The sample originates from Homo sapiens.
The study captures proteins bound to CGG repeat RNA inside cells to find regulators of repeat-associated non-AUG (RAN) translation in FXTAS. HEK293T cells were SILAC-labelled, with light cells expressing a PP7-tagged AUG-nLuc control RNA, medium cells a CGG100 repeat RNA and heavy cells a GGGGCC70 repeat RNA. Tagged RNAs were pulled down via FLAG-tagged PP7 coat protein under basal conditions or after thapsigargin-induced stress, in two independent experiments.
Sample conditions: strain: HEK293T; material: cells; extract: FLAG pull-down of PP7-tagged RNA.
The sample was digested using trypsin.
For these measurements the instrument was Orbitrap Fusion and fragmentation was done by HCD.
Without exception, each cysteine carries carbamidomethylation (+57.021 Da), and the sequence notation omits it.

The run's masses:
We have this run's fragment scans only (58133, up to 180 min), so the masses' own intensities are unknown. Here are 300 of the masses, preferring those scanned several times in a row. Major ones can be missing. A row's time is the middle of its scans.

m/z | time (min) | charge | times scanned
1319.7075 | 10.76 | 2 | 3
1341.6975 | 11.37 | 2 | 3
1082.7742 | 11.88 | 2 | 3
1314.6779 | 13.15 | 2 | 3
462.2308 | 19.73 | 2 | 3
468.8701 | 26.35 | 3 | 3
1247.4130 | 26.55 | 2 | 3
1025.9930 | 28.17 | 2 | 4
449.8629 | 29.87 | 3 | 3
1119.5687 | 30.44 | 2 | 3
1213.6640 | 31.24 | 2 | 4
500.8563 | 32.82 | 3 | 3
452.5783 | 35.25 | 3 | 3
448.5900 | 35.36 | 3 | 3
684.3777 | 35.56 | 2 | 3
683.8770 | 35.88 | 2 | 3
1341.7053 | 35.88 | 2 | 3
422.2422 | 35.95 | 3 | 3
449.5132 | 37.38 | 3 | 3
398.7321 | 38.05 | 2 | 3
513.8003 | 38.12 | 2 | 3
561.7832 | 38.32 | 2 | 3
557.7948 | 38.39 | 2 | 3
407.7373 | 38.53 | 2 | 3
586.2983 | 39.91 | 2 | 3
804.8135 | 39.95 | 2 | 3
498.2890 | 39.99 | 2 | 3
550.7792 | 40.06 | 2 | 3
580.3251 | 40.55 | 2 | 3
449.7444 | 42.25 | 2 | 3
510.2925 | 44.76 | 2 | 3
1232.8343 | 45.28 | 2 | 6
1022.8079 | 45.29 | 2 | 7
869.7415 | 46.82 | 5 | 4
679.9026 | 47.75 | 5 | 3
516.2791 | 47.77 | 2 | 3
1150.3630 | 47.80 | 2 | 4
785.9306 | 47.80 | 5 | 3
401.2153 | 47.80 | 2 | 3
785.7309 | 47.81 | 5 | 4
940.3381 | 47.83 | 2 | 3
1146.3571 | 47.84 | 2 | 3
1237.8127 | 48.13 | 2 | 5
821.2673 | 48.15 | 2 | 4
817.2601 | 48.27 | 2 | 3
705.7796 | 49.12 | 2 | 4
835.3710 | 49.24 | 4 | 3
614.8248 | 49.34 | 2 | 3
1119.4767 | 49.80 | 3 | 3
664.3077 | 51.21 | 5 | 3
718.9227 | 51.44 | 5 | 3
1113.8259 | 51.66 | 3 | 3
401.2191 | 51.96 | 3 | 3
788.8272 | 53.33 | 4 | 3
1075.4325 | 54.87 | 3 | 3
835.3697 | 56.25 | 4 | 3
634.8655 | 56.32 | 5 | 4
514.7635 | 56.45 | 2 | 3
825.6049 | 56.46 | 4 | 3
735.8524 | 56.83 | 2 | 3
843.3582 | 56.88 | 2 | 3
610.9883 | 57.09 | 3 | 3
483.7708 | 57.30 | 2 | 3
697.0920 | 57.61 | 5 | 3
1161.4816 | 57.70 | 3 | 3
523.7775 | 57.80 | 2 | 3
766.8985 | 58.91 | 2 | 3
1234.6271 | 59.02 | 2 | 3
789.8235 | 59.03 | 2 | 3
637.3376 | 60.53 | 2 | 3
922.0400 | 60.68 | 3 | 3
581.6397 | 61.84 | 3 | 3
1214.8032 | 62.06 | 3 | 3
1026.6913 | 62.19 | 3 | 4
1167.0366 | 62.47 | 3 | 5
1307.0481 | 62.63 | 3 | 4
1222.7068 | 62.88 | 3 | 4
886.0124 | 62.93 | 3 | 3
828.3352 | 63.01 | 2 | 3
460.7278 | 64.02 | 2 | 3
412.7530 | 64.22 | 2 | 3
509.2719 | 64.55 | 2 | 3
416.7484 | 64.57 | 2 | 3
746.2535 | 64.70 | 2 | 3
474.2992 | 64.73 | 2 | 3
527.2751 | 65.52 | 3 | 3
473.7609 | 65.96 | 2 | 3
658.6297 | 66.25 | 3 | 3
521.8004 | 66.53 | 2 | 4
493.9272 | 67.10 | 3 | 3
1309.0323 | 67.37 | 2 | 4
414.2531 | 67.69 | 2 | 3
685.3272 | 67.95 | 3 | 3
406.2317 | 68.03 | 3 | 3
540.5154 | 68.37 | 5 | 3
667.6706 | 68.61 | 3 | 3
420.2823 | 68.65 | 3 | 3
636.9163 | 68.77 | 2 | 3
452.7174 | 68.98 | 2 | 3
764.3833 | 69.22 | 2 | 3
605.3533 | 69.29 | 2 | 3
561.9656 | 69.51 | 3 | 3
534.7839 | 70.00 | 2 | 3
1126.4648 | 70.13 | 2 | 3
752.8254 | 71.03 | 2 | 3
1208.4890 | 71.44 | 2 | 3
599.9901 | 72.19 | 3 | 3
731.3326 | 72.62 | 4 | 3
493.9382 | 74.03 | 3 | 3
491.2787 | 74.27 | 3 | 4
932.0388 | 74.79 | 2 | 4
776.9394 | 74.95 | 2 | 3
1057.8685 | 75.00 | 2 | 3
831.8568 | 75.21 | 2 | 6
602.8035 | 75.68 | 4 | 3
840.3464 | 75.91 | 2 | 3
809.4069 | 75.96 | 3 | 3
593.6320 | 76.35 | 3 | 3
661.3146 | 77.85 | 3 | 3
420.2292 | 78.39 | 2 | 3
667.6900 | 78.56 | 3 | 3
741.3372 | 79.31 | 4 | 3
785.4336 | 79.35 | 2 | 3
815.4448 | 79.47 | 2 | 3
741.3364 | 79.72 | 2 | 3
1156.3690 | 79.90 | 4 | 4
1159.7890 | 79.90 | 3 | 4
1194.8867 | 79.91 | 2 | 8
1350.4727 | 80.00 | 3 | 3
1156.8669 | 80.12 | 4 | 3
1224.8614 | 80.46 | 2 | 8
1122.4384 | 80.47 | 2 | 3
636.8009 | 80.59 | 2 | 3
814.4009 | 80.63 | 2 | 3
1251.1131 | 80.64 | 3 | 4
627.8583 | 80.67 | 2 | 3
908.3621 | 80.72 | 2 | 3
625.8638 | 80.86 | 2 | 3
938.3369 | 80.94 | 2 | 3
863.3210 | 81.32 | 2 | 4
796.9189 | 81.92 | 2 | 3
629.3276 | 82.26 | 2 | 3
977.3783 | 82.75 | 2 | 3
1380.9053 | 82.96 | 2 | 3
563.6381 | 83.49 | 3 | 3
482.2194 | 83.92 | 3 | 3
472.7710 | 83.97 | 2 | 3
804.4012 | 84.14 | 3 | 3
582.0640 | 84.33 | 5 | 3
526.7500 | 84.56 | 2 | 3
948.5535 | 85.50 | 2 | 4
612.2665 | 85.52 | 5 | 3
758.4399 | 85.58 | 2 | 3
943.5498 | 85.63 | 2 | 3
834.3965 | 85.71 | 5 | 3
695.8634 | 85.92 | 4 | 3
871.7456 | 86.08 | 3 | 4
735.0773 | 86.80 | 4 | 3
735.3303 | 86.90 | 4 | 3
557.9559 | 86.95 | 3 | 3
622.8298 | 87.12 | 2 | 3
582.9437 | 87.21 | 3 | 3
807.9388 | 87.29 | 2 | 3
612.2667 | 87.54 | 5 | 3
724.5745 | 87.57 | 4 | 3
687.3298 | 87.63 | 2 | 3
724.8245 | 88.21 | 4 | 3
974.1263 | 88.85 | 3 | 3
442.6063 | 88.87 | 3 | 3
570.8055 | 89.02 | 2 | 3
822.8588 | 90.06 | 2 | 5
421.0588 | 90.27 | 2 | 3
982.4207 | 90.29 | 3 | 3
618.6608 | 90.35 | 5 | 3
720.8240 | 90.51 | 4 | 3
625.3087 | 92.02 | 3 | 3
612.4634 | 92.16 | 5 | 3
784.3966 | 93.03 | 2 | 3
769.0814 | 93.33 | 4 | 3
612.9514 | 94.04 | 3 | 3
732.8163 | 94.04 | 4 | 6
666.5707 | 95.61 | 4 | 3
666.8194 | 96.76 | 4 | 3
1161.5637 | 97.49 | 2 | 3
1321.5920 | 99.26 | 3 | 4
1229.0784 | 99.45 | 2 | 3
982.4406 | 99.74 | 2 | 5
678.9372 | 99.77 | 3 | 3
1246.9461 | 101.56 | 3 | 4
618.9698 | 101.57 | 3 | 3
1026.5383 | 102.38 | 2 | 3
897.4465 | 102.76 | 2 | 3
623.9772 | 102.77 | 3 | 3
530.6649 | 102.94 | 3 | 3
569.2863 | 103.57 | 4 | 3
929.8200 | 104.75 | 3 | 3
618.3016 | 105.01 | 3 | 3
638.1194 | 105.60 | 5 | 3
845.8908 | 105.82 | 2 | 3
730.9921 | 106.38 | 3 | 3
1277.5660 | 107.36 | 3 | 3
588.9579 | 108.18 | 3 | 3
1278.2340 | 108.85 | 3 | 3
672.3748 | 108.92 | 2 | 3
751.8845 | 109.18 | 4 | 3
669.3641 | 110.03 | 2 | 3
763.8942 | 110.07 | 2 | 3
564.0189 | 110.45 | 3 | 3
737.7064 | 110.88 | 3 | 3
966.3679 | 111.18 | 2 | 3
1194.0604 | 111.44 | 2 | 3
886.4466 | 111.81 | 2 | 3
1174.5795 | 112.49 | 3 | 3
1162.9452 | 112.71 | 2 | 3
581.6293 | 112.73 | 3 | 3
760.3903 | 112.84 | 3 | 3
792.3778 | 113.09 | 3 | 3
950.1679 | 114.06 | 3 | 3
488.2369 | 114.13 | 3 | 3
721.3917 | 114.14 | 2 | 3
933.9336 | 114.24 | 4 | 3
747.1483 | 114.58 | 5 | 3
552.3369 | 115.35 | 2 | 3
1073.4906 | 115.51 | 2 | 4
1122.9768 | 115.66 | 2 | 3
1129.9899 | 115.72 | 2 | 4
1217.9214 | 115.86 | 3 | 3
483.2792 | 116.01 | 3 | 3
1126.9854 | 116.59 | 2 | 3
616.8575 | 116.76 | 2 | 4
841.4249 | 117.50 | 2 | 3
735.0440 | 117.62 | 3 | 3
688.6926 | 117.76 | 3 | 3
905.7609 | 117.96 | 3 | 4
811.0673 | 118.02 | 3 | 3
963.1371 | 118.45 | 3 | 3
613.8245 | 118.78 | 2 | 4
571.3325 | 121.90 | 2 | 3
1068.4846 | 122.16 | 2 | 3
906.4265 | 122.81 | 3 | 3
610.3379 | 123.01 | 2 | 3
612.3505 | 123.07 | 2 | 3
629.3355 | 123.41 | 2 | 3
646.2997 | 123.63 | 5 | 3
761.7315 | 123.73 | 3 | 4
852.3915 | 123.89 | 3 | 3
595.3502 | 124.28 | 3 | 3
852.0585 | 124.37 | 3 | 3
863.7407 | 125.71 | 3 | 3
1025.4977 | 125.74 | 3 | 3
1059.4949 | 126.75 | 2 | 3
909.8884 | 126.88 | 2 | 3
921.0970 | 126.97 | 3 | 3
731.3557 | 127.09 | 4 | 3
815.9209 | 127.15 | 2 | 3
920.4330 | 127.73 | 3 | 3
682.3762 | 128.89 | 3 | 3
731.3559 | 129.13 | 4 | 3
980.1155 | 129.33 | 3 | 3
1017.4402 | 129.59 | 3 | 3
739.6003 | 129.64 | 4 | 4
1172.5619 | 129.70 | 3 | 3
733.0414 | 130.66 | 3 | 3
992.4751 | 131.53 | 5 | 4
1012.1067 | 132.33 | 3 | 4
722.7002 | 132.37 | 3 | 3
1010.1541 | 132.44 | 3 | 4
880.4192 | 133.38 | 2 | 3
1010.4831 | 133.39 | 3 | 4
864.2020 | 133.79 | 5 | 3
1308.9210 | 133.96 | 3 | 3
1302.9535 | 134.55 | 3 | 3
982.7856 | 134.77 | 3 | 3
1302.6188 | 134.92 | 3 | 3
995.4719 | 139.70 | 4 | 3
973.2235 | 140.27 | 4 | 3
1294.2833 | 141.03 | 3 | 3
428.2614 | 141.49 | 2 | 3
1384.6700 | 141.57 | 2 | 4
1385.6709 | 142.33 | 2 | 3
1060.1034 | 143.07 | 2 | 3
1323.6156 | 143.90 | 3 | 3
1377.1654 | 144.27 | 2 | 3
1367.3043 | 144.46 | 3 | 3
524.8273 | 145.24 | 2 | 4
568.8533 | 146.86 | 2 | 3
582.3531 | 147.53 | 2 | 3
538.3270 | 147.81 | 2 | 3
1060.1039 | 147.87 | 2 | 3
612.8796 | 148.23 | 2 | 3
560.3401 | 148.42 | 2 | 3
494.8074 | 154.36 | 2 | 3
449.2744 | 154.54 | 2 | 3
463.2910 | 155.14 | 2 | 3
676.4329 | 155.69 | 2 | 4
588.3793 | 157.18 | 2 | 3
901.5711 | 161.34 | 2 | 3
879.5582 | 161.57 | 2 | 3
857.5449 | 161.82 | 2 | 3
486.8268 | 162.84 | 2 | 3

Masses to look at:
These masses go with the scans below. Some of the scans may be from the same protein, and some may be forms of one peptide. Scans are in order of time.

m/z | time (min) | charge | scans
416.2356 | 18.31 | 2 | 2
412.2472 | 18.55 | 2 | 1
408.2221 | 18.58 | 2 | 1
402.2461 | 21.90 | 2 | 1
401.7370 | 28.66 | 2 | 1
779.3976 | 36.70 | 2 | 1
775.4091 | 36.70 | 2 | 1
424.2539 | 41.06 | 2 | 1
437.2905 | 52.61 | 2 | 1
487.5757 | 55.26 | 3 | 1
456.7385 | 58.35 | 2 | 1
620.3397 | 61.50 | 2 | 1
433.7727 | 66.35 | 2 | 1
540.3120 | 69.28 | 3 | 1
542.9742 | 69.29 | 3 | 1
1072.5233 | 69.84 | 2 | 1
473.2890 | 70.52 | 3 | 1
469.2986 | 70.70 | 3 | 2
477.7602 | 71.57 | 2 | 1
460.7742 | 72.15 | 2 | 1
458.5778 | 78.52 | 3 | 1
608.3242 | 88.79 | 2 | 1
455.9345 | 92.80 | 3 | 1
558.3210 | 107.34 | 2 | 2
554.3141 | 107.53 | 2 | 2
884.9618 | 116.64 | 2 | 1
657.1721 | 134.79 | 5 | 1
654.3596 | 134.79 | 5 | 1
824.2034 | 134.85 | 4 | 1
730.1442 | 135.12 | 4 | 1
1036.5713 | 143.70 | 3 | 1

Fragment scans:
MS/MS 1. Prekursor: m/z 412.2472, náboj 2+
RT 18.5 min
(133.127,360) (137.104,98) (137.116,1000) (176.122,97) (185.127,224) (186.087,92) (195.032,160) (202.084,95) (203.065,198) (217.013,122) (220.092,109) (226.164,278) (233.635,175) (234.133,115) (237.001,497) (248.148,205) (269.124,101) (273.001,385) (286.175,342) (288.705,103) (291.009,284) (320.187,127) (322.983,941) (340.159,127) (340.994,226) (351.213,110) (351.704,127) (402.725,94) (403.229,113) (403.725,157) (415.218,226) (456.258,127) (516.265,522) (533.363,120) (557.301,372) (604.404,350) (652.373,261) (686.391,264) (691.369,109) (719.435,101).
Plausible peptides:
  K[+4.0251]K[+4.0251]GPNANS (confidence 60%)
From: Ubiquitin-like FUBI-ribosomal protein eS30 fusion protein (FAU, P62861), if the peptide is right
Interpreted peaks: 604.404 = b6 | 203.065 = y2-NH3 | 533.363 = b5 | 351.213 = b7-NH3++ | 220.092 = y2 | 691.369 = y7 | 202.084 = y2-H2O

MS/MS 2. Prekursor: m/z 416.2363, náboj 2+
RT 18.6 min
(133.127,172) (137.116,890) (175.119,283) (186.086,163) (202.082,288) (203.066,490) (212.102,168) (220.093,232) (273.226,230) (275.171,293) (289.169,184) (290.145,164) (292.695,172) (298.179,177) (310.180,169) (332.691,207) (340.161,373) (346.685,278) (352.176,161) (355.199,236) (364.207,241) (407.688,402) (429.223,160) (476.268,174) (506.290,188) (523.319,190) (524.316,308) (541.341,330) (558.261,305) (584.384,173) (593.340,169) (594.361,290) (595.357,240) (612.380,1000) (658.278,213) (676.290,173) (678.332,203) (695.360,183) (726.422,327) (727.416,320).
Plausible peptides:
  K[+8.0142]K[+8.0142]GPNANS (confidence 99%)
From: Ubiquitin-like FUBI-ribosomal protein eS30 fusion protein (FAU, P62861)
Interpreted peaks: 612.380 = b6 | 203.066 = y2-NH3 | 340.161 = internal GPNA | 541.341 = b5 | 726.422 = b7 | 524.316 = b5-NH3 | 202.082 = y2-H2O | 595.357 = b6-NH3 | 355.199 = b7-NH3++ | 220.093 = y2 | 273.226 = b2 | 678.332 = y7-NH3 | 695.360 = y7 | 298.179 = b6-NH3++ | 584.384 = a6 | 212.102 = internal PN | 186.086 = internal NA

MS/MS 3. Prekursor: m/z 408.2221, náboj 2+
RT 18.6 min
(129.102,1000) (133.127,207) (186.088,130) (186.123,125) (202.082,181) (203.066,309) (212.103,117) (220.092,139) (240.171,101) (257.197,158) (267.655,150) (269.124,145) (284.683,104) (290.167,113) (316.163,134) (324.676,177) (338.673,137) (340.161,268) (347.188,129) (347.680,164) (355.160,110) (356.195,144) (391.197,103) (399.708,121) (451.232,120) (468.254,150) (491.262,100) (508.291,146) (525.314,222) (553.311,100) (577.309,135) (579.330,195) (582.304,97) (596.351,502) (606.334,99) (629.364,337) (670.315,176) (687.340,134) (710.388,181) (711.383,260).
Relative to scan 2, this peptide measures about 16.03 Da lighter. Recurring here: scan 2's y2. Shifted by that mass: that scan's b2 to 257.197, b5 to 525.314, b6 to 596.351, b7 to 710.388.
Plausible peptides:
  KKGPNANS (confidence 99%)
From: Ubiquitin-like FUBI-ribosomal protein eS30 fusion protein (FAU, P62861)
Interpreted peaks: 596.351 = b6 | 203.066 = y2-NH3 | 340.161 = internal GPNA | 525.314 = b5 | 579.330 = b6-NH3 | 202.082 = y2-H2O | 710.388 = b7 | 670.315 = y7-NH3 | 257.197 = b2 | 508.291 = b5-NH3 | 269.124 = internal GPN | 220.092 = y2 | 687.340 = y7 | 347.188 = b7-NH3++ | 399.708 = parent-NH3++ | 290.167 = b6-NH3++ | 240.171 = b2-NH3

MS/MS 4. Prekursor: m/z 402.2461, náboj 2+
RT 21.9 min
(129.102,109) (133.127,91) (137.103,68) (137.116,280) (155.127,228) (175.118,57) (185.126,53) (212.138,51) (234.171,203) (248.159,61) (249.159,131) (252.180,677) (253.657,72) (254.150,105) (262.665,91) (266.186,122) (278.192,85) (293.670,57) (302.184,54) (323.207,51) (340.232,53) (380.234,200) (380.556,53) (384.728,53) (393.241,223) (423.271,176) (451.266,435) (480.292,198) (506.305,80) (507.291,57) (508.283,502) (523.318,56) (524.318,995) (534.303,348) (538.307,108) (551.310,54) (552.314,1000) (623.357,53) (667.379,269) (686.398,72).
Plausible peptides:
  VR[+10.0083]GQTPK[+8.0142] (confidence 99%)
From: Ubiquitin-like FUBI-ribosomal protein eS30 fusion protein (FAU, P62861)
Interpreted peaks: 552.314 = b5 | 524.318 = a5 | 252.180 = y2 | 451.266 = b4 | 534.303 = b5-H2O | 137.116 = y1-H2O | 155.127 = y1 | 393.241 = parent-H2O++ | 234.171 = y2-H2O | 423.271 = a4 | 249.159 = b2-NH3 | 266.186 = b2 | 538.307 = y5 | 323.207 = b3

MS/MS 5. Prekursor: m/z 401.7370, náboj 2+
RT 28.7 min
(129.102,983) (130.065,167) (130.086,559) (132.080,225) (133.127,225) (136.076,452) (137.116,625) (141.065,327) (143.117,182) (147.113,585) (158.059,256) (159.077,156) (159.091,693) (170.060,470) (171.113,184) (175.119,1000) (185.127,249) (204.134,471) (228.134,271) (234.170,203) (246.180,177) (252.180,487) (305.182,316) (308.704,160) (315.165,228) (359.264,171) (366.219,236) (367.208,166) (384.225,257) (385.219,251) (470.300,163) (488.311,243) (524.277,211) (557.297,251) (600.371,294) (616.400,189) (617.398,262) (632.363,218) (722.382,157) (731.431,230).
Plausible peptides:
  ADKELVK (confidence 99%)
From: Influenza virus NS1A-binding protein (IVNS1ABP, Q9Y6Y0)
Interpreted peaks: 129.102 = y1-H2O | 147.113 = y1 | 130.086 = y1-NH3 | 557.297 = b5 | 488.311 = y4 | 366.219 = y6++ | 731.431 = y6 | 315.165 = b3 | 616.400 = y5 | 246.180 = y2 | 359.264 = y3 | 470.300 = y4-H2O | 308.704 = y5++ | 159.077 = a2

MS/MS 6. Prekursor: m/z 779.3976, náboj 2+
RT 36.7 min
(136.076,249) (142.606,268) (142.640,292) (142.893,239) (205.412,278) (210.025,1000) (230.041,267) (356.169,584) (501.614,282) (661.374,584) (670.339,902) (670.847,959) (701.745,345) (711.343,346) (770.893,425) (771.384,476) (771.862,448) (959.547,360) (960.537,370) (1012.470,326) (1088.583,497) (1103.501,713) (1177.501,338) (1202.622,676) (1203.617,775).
Plausible peptides:
  AFHNEAQVNPER[+10.0083]K[+8.0142] (confidence 90%)
From: T-complex protein 1 subunit alpha (TCP1, P17987)
Interpreted peaks: 670.339 = y11++ | 1203.617 = y10 isotope | 1202.622 = y10 | 356.169 = b3 | 661.374 = y5 | 1088.583 = y9 | 770.893 = parent-NH3++ | 959.547 = y8

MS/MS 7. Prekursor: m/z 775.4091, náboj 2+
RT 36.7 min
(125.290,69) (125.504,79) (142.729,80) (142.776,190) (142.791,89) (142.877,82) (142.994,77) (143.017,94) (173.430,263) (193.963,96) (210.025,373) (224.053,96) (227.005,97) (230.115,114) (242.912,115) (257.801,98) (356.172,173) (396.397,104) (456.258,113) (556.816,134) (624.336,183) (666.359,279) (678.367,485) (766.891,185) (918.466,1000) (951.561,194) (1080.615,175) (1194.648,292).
Against scan 6, this peptide measures about 7.98 Da lighter. Shared peaks include that scan's b3. Shifted by that mass, divided by the ion's charge: that scan's y8 to 951.561, y9 to 1080.615, y10 to 1194.648, y11++ to 666.359.
Plausible peptides:
  AFHNEAQVNPER[+6.0201]K[+4.0251] (confidence 90%)
From: T-complex protein 1 subunit alpha (TCP1, P17987)
Interpreted peaks: 1194.648 = y10 | 666.359 = y11++ | 951.561 = y8 | 766.891 = parent-NH3++ | 1080.615 = y9 | 356.172 = b3

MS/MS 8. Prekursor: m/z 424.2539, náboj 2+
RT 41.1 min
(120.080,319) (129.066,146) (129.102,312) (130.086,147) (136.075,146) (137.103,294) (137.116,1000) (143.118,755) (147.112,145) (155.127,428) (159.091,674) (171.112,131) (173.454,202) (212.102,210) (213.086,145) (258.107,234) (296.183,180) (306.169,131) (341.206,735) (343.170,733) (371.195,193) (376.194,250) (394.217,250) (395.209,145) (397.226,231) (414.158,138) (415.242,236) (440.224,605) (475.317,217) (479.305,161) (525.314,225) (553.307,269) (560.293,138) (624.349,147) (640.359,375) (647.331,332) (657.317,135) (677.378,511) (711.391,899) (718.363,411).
Plausible peptides:
  K[+8.0142]AGEIWK[+8.0142] (confidence 99%)
From: FACT complex subunit SSRP1 (SSRP1, Q08945)
Interpreted peaks: 137.116 = y1-H2O | 711.391 = y6 | 341.206 = y2 | 159.091 = W immonium | 155.127 = y1 | 640.359 = y5 | 394.217 = b4 | 258.107 = internal AGE | 371.195 = internal AGEI

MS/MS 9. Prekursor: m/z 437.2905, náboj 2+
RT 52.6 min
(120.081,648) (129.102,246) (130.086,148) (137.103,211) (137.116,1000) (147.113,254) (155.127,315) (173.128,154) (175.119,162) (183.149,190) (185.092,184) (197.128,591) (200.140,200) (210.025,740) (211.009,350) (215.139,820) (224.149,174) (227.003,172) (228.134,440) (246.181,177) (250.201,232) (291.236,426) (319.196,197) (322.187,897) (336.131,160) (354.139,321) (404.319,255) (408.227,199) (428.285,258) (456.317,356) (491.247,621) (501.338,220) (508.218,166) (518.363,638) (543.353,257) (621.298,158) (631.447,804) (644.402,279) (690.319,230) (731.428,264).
Plausible peptides:
  ELLNLK[+8.0142]K[+8.0142] (confidence 99%)
From: Protein LTV1 homolog (LTV1, Q96GA3) (or a close relative)
Interpreted peaks: 137.116 = y1-H2O | 215.139 = a2 | 631.447 = y5 | 518.363 = y4 | 291.236 = y2 | 155.127 = y1 | 428.285 = parent-H2O++ | 404.319 = y3 | 501.338 = y4-NH3

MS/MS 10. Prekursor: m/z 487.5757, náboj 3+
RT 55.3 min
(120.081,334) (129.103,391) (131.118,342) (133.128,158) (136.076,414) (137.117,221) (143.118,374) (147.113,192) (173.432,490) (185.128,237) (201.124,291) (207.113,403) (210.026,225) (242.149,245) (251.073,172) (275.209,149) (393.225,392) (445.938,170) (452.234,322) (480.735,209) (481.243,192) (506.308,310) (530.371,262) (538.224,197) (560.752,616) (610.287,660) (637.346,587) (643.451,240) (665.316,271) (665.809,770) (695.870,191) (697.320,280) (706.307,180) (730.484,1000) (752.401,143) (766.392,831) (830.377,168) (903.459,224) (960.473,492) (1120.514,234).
Plausible peptides:
  LQVCGHEMLAHR[+10.0083] (confidence 99%)
From: Influenza virus NS1A-binding protein (IVNS1ABP, Q9Y6Y0)
Interpreted peaks: 766.392 = y6 | 665.809 = y11-NH3++ | 610.287 = y10++ | 560.752 = y9++ | 637.346 = y5 | 960.473 = y8 | 393.225 = y3 | 452.234 = y7++ | 506.308 = y4 | 665.316 = y11-H2O++ | 242.149 = b2 | 185.128 = y1 | 1120.514 = y9 | 903.459 = y7 | 480.735 = y8++

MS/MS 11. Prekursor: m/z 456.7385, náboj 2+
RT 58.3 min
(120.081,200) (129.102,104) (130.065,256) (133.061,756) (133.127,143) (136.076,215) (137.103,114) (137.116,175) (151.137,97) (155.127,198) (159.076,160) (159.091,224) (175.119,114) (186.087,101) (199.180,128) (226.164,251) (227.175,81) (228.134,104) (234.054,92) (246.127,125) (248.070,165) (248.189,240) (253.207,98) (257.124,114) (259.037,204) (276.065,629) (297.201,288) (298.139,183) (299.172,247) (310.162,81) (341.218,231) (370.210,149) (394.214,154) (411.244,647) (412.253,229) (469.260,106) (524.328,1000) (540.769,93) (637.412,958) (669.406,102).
Plausible peptides:
  DCLINAAK[+8.0142] (confidence 99%)
From: T-complex protein 1 subunit alpha (TCP1, P17987)
Interpreted peaks: 524.328 = y5 | 637.412 = y6 | 411.244 = y4 | 276.065 = b2 | 297.201 = y3 | 226.164 = y2 | 299.172 = internal INA | 341.218 = internal LIN | 412.253 = internal LINA | 155.127 = y1 | 137.116 = y1-H2O | 248.070 = a2 | 394.214 = y4-NH3 | 370.210 = internal INAA | 199.180 = internal LI-CO | 257.124 = internal NAA | 228.134 = internal IN | 186.087 = internal NA | 227.175 = internal LI

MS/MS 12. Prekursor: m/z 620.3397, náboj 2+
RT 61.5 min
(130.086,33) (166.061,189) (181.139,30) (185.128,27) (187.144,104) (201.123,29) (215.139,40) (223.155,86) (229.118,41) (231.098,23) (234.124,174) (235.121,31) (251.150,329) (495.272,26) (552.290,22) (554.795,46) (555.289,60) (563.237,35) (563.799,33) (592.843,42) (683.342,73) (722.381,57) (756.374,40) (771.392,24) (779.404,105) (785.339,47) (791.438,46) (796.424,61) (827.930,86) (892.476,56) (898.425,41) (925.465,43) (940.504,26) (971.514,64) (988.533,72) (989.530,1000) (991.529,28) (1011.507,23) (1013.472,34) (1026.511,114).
Plausible peptides:
  IHPTSVISGYR[+10.0083] (confidence 99%)
From: T-complex protein 1 subunit alpha (TCP1, P17987)
Interpreted peaks: 989.530 = y9 | 251.150 = b2 | 223.155 = a2 | 971.514 = y9-H2O | 555.289 = y10-NH3++ | 892.476 = b9 | 791.438 = y7 | 554.795 = y10-H2O++ | 563.799 = y10++ | 235.121 = internal HP | 201.123 = internal IS | 185.128 = y1 | 495.272 = y9++

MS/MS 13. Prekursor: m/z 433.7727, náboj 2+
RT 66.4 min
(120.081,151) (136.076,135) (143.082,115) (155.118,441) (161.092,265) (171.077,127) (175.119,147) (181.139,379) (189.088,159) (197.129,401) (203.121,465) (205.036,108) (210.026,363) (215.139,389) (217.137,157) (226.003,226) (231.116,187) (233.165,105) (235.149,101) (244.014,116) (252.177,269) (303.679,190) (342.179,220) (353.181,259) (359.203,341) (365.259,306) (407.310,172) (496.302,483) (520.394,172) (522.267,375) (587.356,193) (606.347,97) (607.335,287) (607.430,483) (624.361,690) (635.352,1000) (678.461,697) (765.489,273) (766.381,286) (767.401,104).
Plausible peptides:
  TSASIILR[+6.0201] (confidence 99%)
From: T-complex protein 1 subunit alpha (TCP1, P17987)
Interpreted peaks: 678.461 = y6 | 607.430 = y5 | 181.139 = y1 | 765.489 = y7 | 161.092 = a2 | 520.394 = y4 | 407.310 = y3 | 189.088 = b2 | 171.077 = b2-H2O

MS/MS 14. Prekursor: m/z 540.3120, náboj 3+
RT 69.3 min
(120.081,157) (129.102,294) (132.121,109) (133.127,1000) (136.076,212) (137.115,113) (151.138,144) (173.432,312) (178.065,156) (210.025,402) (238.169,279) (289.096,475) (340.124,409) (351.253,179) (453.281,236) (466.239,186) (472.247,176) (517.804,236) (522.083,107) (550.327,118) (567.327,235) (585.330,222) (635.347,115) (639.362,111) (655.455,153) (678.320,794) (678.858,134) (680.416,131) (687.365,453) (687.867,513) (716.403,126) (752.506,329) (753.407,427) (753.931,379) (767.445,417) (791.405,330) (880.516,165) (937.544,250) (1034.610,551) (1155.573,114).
Plausible peptides:
  IK[+4.0251]SDHPGISITDLSK[+4.0251] (confidence 99%)
From: FACT complex subunit SSRP1 (SSRP1, Q08945)
Interpreted peaks: 133.127 = y1-H2O | 1034.610 = y10 | 687.867 = y13++ isotope | 687.365 = y13++ | 767.445 = y7 | 340.124 = internal SDH | 238.169 = y2 | 937.544 = y9 | 517.804 = y10++ | 567.327 = y5 | 585.330 = b5 | 351.253 = y3 | 472.247 = internal K[+4.0251]SDH | 880.516 = y8 | 151.138 = y1 | 678.858 = y13-NH3++ | 680.416 = y6

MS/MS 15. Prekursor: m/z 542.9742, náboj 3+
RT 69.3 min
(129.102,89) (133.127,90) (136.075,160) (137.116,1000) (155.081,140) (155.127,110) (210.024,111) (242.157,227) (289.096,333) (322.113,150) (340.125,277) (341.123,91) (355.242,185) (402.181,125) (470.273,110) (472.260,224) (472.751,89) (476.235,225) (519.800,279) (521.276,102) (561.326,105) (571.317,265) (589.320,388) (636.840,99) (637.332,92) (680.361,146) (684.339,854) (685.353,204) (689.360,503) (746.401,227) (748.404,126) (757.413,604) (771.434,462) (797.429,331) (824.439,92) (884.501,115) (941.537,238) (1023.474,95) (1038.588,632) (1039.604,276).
Plausible peptides:
  IK[+8.0142]SDHPGISITDLSK[+8.0142] (confidence 99%)
From: FACT complex subunit SSRP1 (SSRP1, Q08945)
Interpreted peaks: 137.116 = y1-H2O | 1038.588 = y10 | 757.413 = y14++ | 689.360 = y13++ | 771.434 = y7 | 589.320 = b5 | 519.800 = y10++ | 340.125 = internal SDH | 571.317 = y5 | 941.537 = y9 | 242.157 = y2 | 476.235 = internal K[+8.0142]SDH | 472.260 = b9++ | 355.242 = y3 | 322.113 = internal SDH-H2O | 680.361 = y13-H2O++ | 155.081 = internal PG | 748.404 = y14-H2O++ | 155.127 = y1 | 470.273 = y4 | 561.326 = a5 | 636.840 = b12++ | 637.332 = y12-NH3++

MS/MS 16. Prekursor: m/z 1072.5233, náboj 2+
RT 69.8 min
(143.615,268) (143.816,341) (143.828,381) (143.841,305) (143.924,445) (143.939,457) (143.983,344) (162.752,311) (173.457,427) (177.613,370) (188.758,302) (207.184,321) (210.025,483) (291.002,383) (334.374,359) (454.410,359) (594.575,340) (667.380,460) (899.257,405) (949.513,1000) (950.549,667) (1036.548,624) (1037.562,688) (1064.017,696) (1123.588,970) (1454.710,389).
Plausible peptides:
  QISSSSTGCLSSPNATVQSPK[+8.0142] (confidence 60%)
From: Influenza virus NS1A-binding protein (IVNS1ABP, Q9Y6Y0), if the peptide is right
Interpreted peaks: 949.513 = y9 | 1123.588 = y11 | 1064.017 = parent-NH3++ | 1036.548 = y10 | 667.380 = y6

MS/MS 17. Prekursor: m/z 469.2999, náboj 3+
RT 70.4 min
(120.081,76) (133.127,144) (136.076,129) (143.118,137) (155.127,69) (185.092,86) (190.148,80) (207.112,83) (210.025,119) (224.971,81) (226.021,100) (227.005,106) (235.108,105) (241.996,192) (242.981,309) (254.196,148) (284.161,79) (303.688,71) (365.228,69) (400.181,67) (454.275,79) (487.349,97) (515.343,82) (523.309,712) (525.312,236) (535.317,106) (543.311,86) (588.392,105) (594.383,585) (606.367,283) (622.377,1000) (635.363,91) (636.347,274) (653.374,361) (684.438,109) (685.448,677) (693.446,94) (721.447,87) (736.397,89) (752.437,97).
Plausible peptides:
  R[+6.0201]FVNVVPTFGK[+4.0251]K[+4.0251] (confidence 80%)
From: Ubiquitin-like FUBI-ribosomal protein eS30 fusion protein (FAU, P62861), if the peptide is right
Interpreted peaks: 622.377 = b5 | 523.309 = b4 | 685.448 = y6 | 594.383 = a5 | 133.127 = y1-H2O | 535.317 = internal PTFGK[+4.0251] | 588.392 = y5 | 487.349 = y4 | 693.446 = a6 | 721.447 = b6 | 120.081 = F immonium

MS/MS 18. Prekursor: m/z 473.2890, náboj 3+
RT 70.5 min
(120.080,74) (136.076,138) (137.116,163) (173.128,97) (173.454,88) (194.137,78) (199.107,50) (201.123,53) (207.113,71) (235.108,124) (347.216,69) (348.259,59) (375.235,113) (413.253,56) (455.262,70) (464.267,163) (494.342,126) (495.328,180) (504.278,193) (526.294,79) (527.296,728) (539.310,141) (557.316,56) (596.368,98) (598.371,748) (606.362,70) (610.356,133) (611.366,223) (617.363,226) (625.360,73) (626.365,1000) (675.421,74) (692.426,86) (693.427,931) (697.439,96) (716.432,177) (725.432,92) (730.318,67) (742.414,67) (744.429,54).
Plausible peptides:
  R[+10.0083]FVNVVPTFGK[+8.0142]K[+8.0142] (confidence 99%)
From: Ubiquitin-like FUBI-ribosomal protein eS30 fusion protein (FAU, P62861)
Interpreted peaks: 626.365 = b5 | 693.427 = y6 | 598.371 = a5 | 527.296 = b4 | 617.363 = y11-H2O++ | 495.328 = y4 | 137.116 = y1-H2O | 539.310 = internal PTFGK[+8.0142] | 596.368 = y5 | 697.439 = a6 | 725.432 = b6 | 194.137 = internal GK[+8.0142] | 675.421 = y6-H2O | 120.080 = F immonium | 347.216 = y6++ | 348.259 = y3 | 413.253 = b3 | 199.107 = internal PT

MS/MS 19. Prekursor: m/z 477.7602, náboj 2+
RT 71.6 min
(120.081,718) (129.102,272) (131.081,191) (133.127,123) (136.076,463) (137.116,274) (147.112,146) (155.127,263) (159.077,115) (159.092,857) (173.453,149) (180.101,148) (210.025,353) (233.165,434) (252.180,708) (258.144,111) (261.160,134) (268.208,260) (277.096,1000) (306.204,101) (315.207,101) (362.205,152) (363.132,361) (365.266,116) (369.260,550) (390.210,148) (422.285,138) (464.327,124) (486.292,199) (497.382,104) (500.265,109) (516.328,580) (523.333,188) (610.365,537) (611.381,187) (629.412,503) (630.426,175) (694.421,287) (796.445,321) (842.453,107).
Plausible peptides:
  GTWSTGLPK[+8.0142] (confidence 99%)
From: Polyglutamine-binding protein 1 (PQBP1, O60828)
Interpreted peaks: 159.092 = W immonium | 252.180 = y2 | 610.365 = y6 | 796.445 = y7 | 137.116 = y1-H2O | 155.127 = y1 | 131.081 = a2 | 523.333 = y5 | 390.210 = y7-NH3++ | 422.285 = y4 | 365.266 = y3 | 159.077 = b2

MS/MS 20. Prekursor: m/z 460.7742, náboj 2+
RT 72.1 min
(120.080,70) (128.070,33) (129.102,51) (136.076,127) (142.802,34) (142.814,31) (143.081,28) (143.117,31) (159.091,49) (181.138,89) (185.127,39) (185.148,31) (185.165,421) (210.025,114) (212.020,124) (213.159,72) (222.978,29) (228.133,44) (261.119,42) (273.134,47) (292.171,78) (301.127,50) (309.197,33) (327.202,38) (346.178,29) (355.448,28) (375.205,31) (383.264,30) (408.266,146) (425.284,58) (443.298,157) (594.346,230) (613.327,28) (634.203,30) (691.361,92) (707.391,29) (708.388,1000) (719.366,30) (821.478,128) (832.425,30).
Plausible peptides:
  VINWVQR[+6.0201] (confidence 99%)
From: Influenza virus NS1A-binding protein (IVNS1ABP, Q9Y6Y0)
Interpreted peaks: 708.388 = y5 | 185.165 = a2 | 594.346 = y4 | 408.266 = y3 | 821.478 = y6 | 691.361 = y5-NH3 | 181.138 = y1 | 292.171 = y2-NH3 | 213.159 = b2 | 301.127 = internal NW | 159.091 = W immonium | 273.134 = internal NW-CO | 228.133 = internal IN | 327.202 = b3 | 309.197 = y2

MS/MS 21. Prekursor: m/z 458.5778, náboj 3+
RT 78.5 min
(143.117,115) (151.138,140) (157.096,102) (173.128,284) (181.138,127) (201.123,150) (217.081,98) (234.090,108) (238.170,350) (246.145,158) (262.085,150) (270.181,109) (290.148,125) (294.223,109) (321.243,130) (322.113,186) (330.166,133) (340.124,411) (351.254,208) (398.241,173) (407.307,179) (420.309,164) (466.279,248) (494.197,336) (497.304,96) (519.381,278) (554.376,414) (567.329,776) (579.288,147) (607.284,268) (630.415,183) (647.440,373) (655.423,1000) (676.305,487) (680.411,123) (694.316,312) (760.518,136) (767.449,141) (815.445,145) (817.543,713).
Relative to scan 14, the neutral mass is about 245.20 Da lighter. Recurring here: scan 14's y1, y2, y3, y5, y6 and y7. Moved by the same mass: that scan's b5 to 340.124 (b3 here).
Plausible peptides:
  SDHPGISITDLSK[+4.0251] (confidence 99%)
From: FACT complex subunit SSRP1 (SSRP1, Q08945)
Interpreted peaks: 567.329 = y5 | 676.305 = b7-H2O | 340.124 = b3 | 238.170 = y2 | 494.197 = b5 | 694.316 = b7 | 173.128 = internal IS-CO | 607.284 = b6 | 466.279 = y4 | 351.254 = y3 | 322.113 = b3-H2O | 201.123 = internal IS | 579.288 = a6 | 767.449 = y7 | 151.138 = y1 | 330.166 = internal ITD | 680.411 = y6 | 217.081 = internal TD

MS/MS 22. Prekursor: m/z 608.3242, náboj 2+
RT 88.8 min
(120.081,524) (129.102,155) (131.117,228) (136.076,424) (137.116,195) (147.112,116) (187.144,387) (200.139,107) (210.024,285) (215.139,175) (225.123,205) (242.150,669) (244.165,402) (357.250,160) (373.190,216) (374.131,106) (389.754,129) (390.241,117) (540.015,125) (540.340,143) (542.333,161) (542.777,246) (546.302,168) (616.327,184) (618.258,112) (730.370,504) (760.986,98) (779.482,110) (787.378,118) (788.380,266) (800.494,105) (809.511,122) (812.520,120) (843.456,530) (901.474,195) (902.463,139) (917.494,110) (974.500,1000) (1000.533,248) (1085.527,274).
Plausible peptides:
  IQMINGSDLPK (confidence 99%)
From: Protein LTV1 homolog (LTV1, Q96GA3)
Interpreted peaks: 974.500 = y9 | 242.150 = b2 | 843.456 = y8 | 730.370 = y7 | 244.165 = y2 | 1085.527 = y10-NH3 | 542.777 = y10-H2O++ | 373.190 = b3 | 225.123 = b2-NH3 | 616.327 = y6 | 357.250 = y3 | 129.102 = y1-H2O | 147.112 = y1 | 374.131 = internal NGSD

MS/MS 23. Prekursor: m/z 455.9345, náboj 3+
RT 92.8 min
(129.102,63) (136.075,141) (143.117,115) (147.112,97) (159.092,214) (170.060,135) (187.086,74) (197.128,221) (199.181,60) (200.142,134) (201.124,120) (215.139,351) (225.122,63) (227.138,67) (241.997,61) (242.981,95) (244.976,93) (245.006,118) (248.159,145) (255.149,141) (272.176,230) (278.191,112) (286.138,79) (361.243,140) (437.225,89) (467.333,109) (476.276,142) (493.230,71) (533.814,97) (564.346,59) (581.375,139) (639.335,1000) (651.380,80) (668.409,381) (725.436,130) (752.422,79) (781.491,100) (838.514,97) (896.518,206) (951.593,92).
Plausible peptides:
  WIGLDLSNGK[+4.0251]PR[+6.0201] (confidence 99%)
From: T-complex protein 1 subunit alpha (TCP1, P17987)
Interpreted peaks: 668.409 = y6 | 272.176 = a2 | 159.092 = W immonium | 896.518 = y8 | 581.375 = y5 | 278.191 = y2 | 467.333 = y4 | 781.491 = y7 | 533.814 = y10++ | 651.380 = y6-NH3 | 286.138 = internal GLD | 564.346 = y5-NH3

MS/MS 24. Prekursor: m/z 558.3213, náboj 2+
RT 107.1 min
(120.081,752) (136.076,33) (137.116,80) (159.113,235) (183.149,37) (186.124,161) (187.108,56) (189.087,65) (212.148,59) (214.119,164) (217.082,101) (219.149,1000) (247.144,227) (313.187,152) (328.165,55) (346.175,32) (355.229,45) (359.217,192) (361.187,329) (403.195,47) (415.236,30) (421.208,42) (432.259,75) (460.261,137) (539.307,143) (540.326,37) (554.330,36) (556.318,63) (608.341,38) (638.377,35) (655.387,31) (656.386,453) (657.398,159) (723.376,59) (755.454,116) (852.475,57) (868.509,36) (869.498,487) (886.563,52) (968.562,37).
Plausible peptides:
  FVNVVPTFGK[+8.0142] (confidence 99%)
From: Ubiquitin-like FUBI-ribosomal protein eS30 fusion protein (FAU, P62861)
Interpreted peaks: 219.149 = a2 | 120.081 = F immonium | 869.498 = y8 | 656.386 = b6 | 361.187 = b3 | 247.144 = b2 | 359.217 = y3 | 214.119 = internal VN | 186.124 = internal VN-CO | 313.187 = internal VNV | 539.307 = y5-H2O | 460.261 = b4 | 755.454 = y7 | 137.116 = y1-H2O | 432.259 = a4 | 212.148 = y2 | 852.475 = y8-NH3 | 328.165 = internal PTF-H2O | 403.195 = internal PTFG | 968.562 = y9 | 346.175 = internal PTF

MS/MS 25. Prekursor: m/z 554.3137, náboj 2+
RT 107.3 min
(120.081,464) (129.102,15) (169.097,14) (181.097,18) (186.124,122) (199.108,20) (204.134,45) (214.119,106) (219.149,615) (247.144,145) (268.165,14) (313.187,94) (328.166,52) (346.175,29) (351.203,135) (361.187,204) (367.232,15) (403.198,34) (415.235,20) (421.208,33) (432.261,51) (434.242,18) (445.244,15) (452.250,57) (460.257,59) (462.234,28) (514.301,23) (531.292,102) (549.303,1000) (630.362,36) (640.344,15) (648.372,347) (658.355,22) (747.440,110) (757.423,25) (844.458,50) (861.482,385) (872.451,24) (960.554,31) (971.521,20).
Against scan 24, this peptide measures about 8.02 Da lighter. Shared peaks include that scan's b2, b3 and b4. Shifted by that mass: that scan's y2 to 204.134, y3 to 351.203, y7 to 747.440, y8 to 861.482, y9 to 960.554.
Plausible peptides:
  FVNVVPTFGK (confidence 99%)
From: Ubiquitin-like FUBI-ribosomal protein eS30 fusion protein (FAU, P62861)
Interpreted peaks: 549.303 = y5 | 219.149 = a2 | 120.081 = F immonium | 861.482 = y8 | 648.372 = y6 | 361.187 = b3 | 247.144 = b2 | 351.203 = y3 | 186.124 = y2-H2O | 747.440 = y7 | 214.119 = internal VN | 531.292 = y5-H2O | 313.187 = internal VNV | 460.257 = b4 | 452.250 = y4 | 328.166 = internal PTF-H2O | 432.261 = a4 | 844.458 = y8-NH3 | 204.134 = y2 | 630.362 = y6-H2O | 403.198 = internal PTFG | 960.554 = y9 | 346.175 = internal PTF | 757.423 = b7 | 199.108 = internal PT | 181.097 = internal PT-H2O | 434.242 = y4-H2O | 129.102 = y1-H2O | 445.244 = internal VPTF

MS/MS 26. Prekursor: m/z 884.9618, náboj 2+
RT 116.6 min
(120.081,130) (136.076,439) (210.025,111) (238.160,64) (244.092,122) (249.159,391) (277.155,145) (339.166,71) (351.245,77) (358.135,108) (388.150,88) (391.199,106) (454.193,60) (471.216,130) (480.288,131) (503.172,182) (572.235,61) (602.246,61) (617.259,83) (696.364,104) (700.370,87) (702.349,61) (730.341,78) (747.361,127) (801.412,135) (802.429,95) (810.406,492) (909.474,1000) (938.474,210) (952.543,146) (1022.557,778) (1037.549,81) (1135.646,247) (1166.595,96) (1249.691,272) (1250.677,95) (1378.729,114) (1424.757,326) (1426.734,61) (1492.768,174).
Plausible peptides:
  YINENLIVNTDELGR[+6.0201] (confidence 99%)
From: T-complex protein 1 subunit alpha (TCP1, P17987)
Interpreted peaks: 909.474 = y8 | 1022.557 = y9 | 810.406 = y7 | 136.076 = Y immonium | 249.159 = a2 | 1249.691 = y11 | 1135.646 = y10 | 1492.768 = y13 | 277.155 = b2 | 480.288 = y4 | 471.216 = internal INEN | 747.361 = b6 | 244.092 = internal NE | 1378.729 = y12 | 358.135 = internal NEN | 391.199 = b3 | 696.364 = y6 | 617.259 = b5-NH3 | 730.341 = b6-NH3 | 351.245 = y3 | 238.160 = y2

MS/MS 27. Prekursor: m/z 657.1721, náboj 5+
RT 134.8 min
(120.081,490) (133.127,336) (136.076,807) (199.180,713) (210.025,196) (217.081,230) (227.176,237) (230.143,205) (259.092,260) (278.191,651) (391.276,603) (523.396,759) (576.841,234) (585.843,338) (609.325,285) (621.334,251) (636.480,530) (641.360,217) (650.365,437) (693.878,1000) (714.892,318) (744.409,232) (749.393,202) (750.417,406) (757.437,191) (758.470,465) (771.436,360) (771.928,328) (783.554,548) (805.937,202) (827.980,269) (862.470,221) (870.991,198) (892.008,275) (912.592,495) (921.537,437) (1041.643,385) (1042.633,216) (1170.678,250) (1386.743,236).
Plausible peptides:
  LLNK[+4.0251]VDAYIQEHLLQISEEEEFLK[+4.0251]LPR[+6.0201] (confidence 99%)
From: Influenza virus NS1A-binding protein (IVNS1ABP, Q9Y6Y0)
Interpreted peaks: 693.878 = y11++ | 136.076 = Y immonium | 523.396 = y4 | 199.180 = a2 | 278.191 = y2 | 391.276 = y3 | 783.554 = y6 | 636.480 = y5 | 912.592 = y7 | 120.081 = F immonium | 758.470 = b7 | 921.537 = b8 | 650.365 = y10++ | 750.417 = y12++ | 1041.643 = y8 | 771.436 = b13++ | 585.843 = y9++ | 714.892 = b12++ | 892.008 = b15++ | 827.980 = b14++ | 259.092 = internal EE | 1170.678 = y9 | 227.176 = b2 | 1386.743 = y11 | 576.841 = y9-H2O++ | 217.081 = internal SE | 862.470 = y14-NH3++ | 641.360 = y10-H2O++ | 805.937 = y13-NH3++ | 870.991 = y14++

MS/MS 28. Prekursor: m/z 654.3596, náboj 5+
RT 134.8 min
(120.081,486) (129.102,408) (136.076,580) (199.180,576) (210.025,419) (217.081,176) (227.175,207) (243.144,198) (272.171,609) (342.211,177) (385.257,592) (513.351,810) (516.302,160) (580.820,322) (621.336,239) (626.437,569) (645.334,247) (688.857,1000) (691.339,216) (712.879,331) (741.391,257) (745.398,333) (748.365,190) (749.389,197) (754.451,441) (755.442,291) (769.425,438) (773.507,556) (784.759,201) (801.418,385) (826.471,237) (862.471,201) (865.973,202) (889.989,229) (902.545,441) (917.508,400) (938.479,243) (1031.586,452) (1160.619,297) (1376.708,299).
Plausible peptides:
  LLNKVDAYIQEHLLQISEEEEFLKLPR (confidence 99%)
From: Influenza virus NS1A-binding protein (IVNS1ABP, Q9Y6Y0)
Interpreted peaks: 688.857 = y11++ | 513.351 = y4 | 272.171 = y2 | 385.257 = y3 | 136.076 = Y immonium | 199.180 = a2 | 626.437 = y5 | 773.507 = y6 | 120.081 = F immonium | 1031.586 = y8 | 754.451 = b7 | 902.545 = y7 | 769.425 = b13++ | 917.508 = b8 | 745.398 = y12++ | 712.879 = b12++ | 580.820 = y9++ | 1376.708 = y11 | 1160.619 = y9 | 645.334 = y10++ | 889.989 = b15++ | 227.175 = b2 | 865.973 = y14++ | 862.471 = y21+++ | 243.144 = internal NK | 342.211 = b6++ | 217.081 = internal SE | 516.302 = y8++

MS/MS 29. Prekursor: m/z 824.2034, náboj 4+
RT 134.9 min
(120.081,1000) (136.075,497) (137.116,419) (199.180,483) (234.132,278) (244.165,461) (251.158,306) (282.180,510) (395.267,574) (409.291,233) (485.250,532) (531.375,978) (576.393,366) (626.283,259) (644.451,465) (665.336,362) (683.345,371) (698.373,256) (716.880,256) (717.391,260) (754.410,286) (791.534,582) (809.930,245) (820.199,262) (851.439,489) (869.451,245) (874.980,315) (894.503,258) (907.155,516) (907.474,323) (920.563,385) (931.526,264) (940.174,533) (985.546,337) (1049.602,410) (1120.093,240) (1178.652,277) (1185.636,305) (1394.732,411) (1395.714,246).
Plausible peptides:
  LLNK[+8.0142]VDAYIQEHLLQISEEEEFLK[+8.0142]LPR[+10.0083] (confidence 99%)
From: Influenza virus NS1A-binding protein (IVNS1ABP, Q9Y6Y0)
Interpreted peaks: 120.081 = F immonium | 531.375 = y4 | 791.534 = y6 | 395.267 = y3 | 282.180 = y2 | 136.075 = Y immonium | 199.180 = a2 | 644.451 = y5 | 1394.732 = y11 | 1049.602 = y8 | 920.563 = y7 | 576.393 = b5 | 985.546 = b17-NH3++ | 874.980 = y14++ | 251.158 = internal NK[+8.0142] | 754.410 = y12++ | 1178.652 = y9 | 931.526 = y15++ | 716.880 = b12++ | 809.930 = y13-NH3++ | 1120.093 = y18-NH3++

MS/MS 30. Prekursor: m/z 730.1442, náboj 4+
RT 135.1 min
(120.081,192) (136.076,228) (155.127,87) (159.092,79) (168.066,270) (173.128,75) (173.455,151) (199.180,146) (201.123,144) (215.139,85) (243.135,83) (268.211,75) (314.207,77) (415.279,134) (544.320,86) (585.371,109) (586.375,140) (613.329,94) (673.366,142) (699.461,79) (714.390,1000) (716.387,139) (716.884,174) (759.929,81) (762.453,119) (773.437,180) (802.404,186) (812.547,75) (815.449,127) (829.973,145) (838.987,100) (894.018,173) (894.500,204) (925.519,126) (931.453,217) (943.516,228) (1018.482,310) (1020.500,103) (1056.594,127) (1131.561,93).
Against scan 29, the neutral mass is about 376.24 Da lighter. Shared peaks include scan 29's b12++. Moved by the same mass: that scan's y5 to 268.211 (y2 here), y7 to 544.320 (y4 here), y8 to 673.366 (y5 here), y9 to 802.404 (y6 here), y11 to 1018.482 (y8 here).
Plausible peptides:
  LLNK[+8.0142]VDAYIQEHLLQISEEEEFLK[+8.0142] (confidence 99%)
From: Influenza virus NS1A-binding protein (IVNS1ABP, Q9Y6Y0)
Interpreted peaks: 1018.482 = y8 | 136.076 = Y immonium | 931.453 = y7 | 120.081 = F immonium | 802.404 = y6 | 773.437 = b13++ | 716.884 = b12++ | 894.018 = b15++ | 199.180 = a2 | 829.973 = b14++ | 201.123 = internal IS | 673.366 = y5 | 415.279 = y3 | 925.519 = b8 | 762.453 = b7 | 1131.561 = y9 | 155.127 = y1 | 544.320 = y4 | 173.128 = internal IS-CO | 268.211 = y2

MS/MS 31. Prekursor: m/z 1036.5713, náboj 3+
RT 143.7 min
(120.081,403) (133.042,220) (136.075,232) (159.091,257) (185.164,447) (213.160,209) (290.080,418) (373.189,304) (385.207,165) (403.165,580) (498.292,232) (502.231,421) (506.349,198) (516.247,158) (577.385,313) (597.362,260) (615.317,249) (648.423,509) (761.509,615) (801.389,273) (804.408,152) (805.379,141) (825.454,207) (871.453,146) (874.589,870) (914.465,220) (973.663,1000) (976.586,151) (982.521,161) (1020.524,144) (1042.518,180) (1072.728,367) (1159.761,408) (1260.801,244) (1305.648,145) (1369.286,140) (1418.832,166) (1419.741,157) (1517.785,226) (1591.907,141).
Plausible peptides:
  VLCELADLQDK[+4.0251]EVGDGTTSVVIIAAELLK[+4.0251] (confidence 99%)
From: T-complex protein 1 subunit alpha (TCP1, P17987)
Interpreted peaks: 973.663 = y9 | 874.589 = y8 | 761.509 = y7 | 403.165 = internal LCE | 648.423 = y6 | 185.164 = a2 | 502.231 = b4 | 290.080 = internal CE | 1159.761 = y11 | 1072.728 = y10 | 577.385 = y5 | 373.189 = b3 | 801.389 = b7 | 615.317 = b5 | 1260.801 = y12 | 1517.785 = b13 | 133.042 = C(cam) immonium | 914.465 = b8 | 213.160 = b2 | 506.349 = y4 | 1042.518 = b9 | 385.207 = internal IAAE | 516.247 = internal LCEL

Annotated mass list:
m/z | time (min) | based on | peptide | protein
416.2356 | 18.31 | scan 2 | K[+8.0142]K[+8.0142]GPNANS | FAU
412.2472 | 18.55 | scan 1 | K[+4.0251]K[+4.0251]GPNANS (uncertain) | FAU, if the peptide is right
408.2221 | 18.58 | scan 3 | KKGPNANS | FAU
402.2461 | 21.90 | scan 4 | VR[+10.0083]GQTPK[+8.0142] | FAU
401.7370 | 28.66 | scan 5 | ADKELVK | IVNS1ABP
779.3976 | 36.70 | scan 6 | AFHNEAQVNPER[+10.0083]K[+8.0142] | TCP1
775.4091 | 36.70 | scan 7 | AFHNEAQVNPER[+6.0201]K[+4.0251] | TCP1
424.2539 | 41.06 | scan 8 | K[+8.0142]AGEIWK[+8.0142] | SSRP1
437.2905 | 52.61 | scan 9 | ELLNLK[+8.0142]K[+8.0142] | LTV1 (or a close relative)
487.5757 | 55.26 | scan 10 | LQVCGHEMLAHR[+10.0083] | IVNS1ABP
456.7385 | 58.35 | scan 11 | DCLINAAK[+8.0142] | TCP1
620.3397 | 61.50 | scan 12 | IHPTSVISGYR[+10.0083] | TCP1
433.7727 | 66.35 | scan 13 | TSASIILR[+6.0201] | TCP1
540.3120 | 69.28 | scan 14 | IK[+4.0251]SDHPGISITDLSK[+4.0251] | SSRP1
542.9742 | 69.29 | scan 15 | IK[+8.0142]SDHPGISITDLSK[+8.0142] | SSRP1
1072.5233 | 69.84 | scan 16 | QISSSSTGCLSSPNATVQSPK[+8.0142] (uncertain) | IVNS1ABP, if the peptide is right
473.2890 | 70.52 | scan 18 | R[+10.0083]FVNVVPTFGK[+8.0142]K[+8.0142] | FAU
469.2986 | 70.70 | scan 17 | R[+6.0201]FVNVVPTFGK[+4.0251]K[+4.0251] (uncertain) | FAU, if the peptide is right
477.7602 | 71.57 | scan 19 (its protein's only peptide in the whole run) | GTWSTGLPK[+8.0142] | PQBP1 (rests on one peptide)
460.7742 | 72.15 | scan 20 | VINWVQR[+6.0201] | IVNS1ABP
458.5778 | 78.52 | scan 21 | SDHPGISITDLSK[+4.0251] | SSRP1
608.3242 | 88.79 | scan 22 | IQMINGSDLPK | LTV1
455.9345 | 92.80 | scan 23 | WIGLDLSNGK[+4.0251]PR[+6.0201] | TCP1
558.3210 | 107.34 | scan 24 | FVNVVPTFGK[+8.0142] | FAU
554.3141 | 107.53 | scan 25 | FVNVVPTFGK | FAU
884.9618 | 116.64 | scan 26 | YINENLIVNTDELGR[+6.0201] | TCP1
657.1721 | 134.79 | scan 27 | LLNK[+4.0251]VDAYIQEHLLQISEEEEFLK[+4.0251]LPR[+6.0201] | IVNS1ABP
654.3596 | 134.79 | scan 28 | LLNKVDAYIQEHLLQISEEEEFLKLPR | IVNS1ABP
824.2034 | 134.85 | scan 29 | LLNK[+8.0142]VDAYIQEHLLQISEEEEFLK[+8.0142]LPR[+10.0083] | IVNS1ABP
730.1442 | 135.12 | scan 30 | LLNK[+8.0142]VDAYIQEHLLQISEEEEFLK[+8.0142] | IVNS1ABP
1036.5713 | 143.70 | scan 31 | VLCELADLQDK[+4.0251]EVGDGTTSVVIIAAELLK[+4.0251] | TCP1

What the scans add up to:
- Scans 2, 3, 4, 18, 24 and 25: 4 peptides of Ubiquitin-like FUBI-ribosomal protein eS30 fusion protein (FAU, P62861). These scans cover residues 86-92 and 115-133 of its 133 residues. Scans 1 and 17 may belong here too.
- Scans 5, 10, 20, 27, 28, 29 and 30: 5 peptides of Influenza virus NS1A-binding protein (IVNS1ABP, Q9Y6Y0). These scans cover residues 36-47, 97-103, 149-175 and 198-204 of its 642 residues. Scan 16 may belong here too.
- Scans 6, 7, 11, 12, 13, 23, 26 and 31: 7 peptides of T-complex protein 1 subunit alpha (TCP1, P17987). These scans cover residues 74-102, 112-122, 131-153, 371-378, 469-481 and 485-496 of its 556 residues.
- Scans 8, 14, 15 and 21: 3 peptides of FACT complex subunit SSRP1 (SSRP1, Q08945). These scans cover residues 565-586 of its 709 residues.
- Scans 9 and 22: 2 peptides of Protein LTV1 homolog (LTV1, Q96GA3). These scans cover residues 402-412 and 462-468 of its 475 residues. 1 of the peptides could also come from a close relative.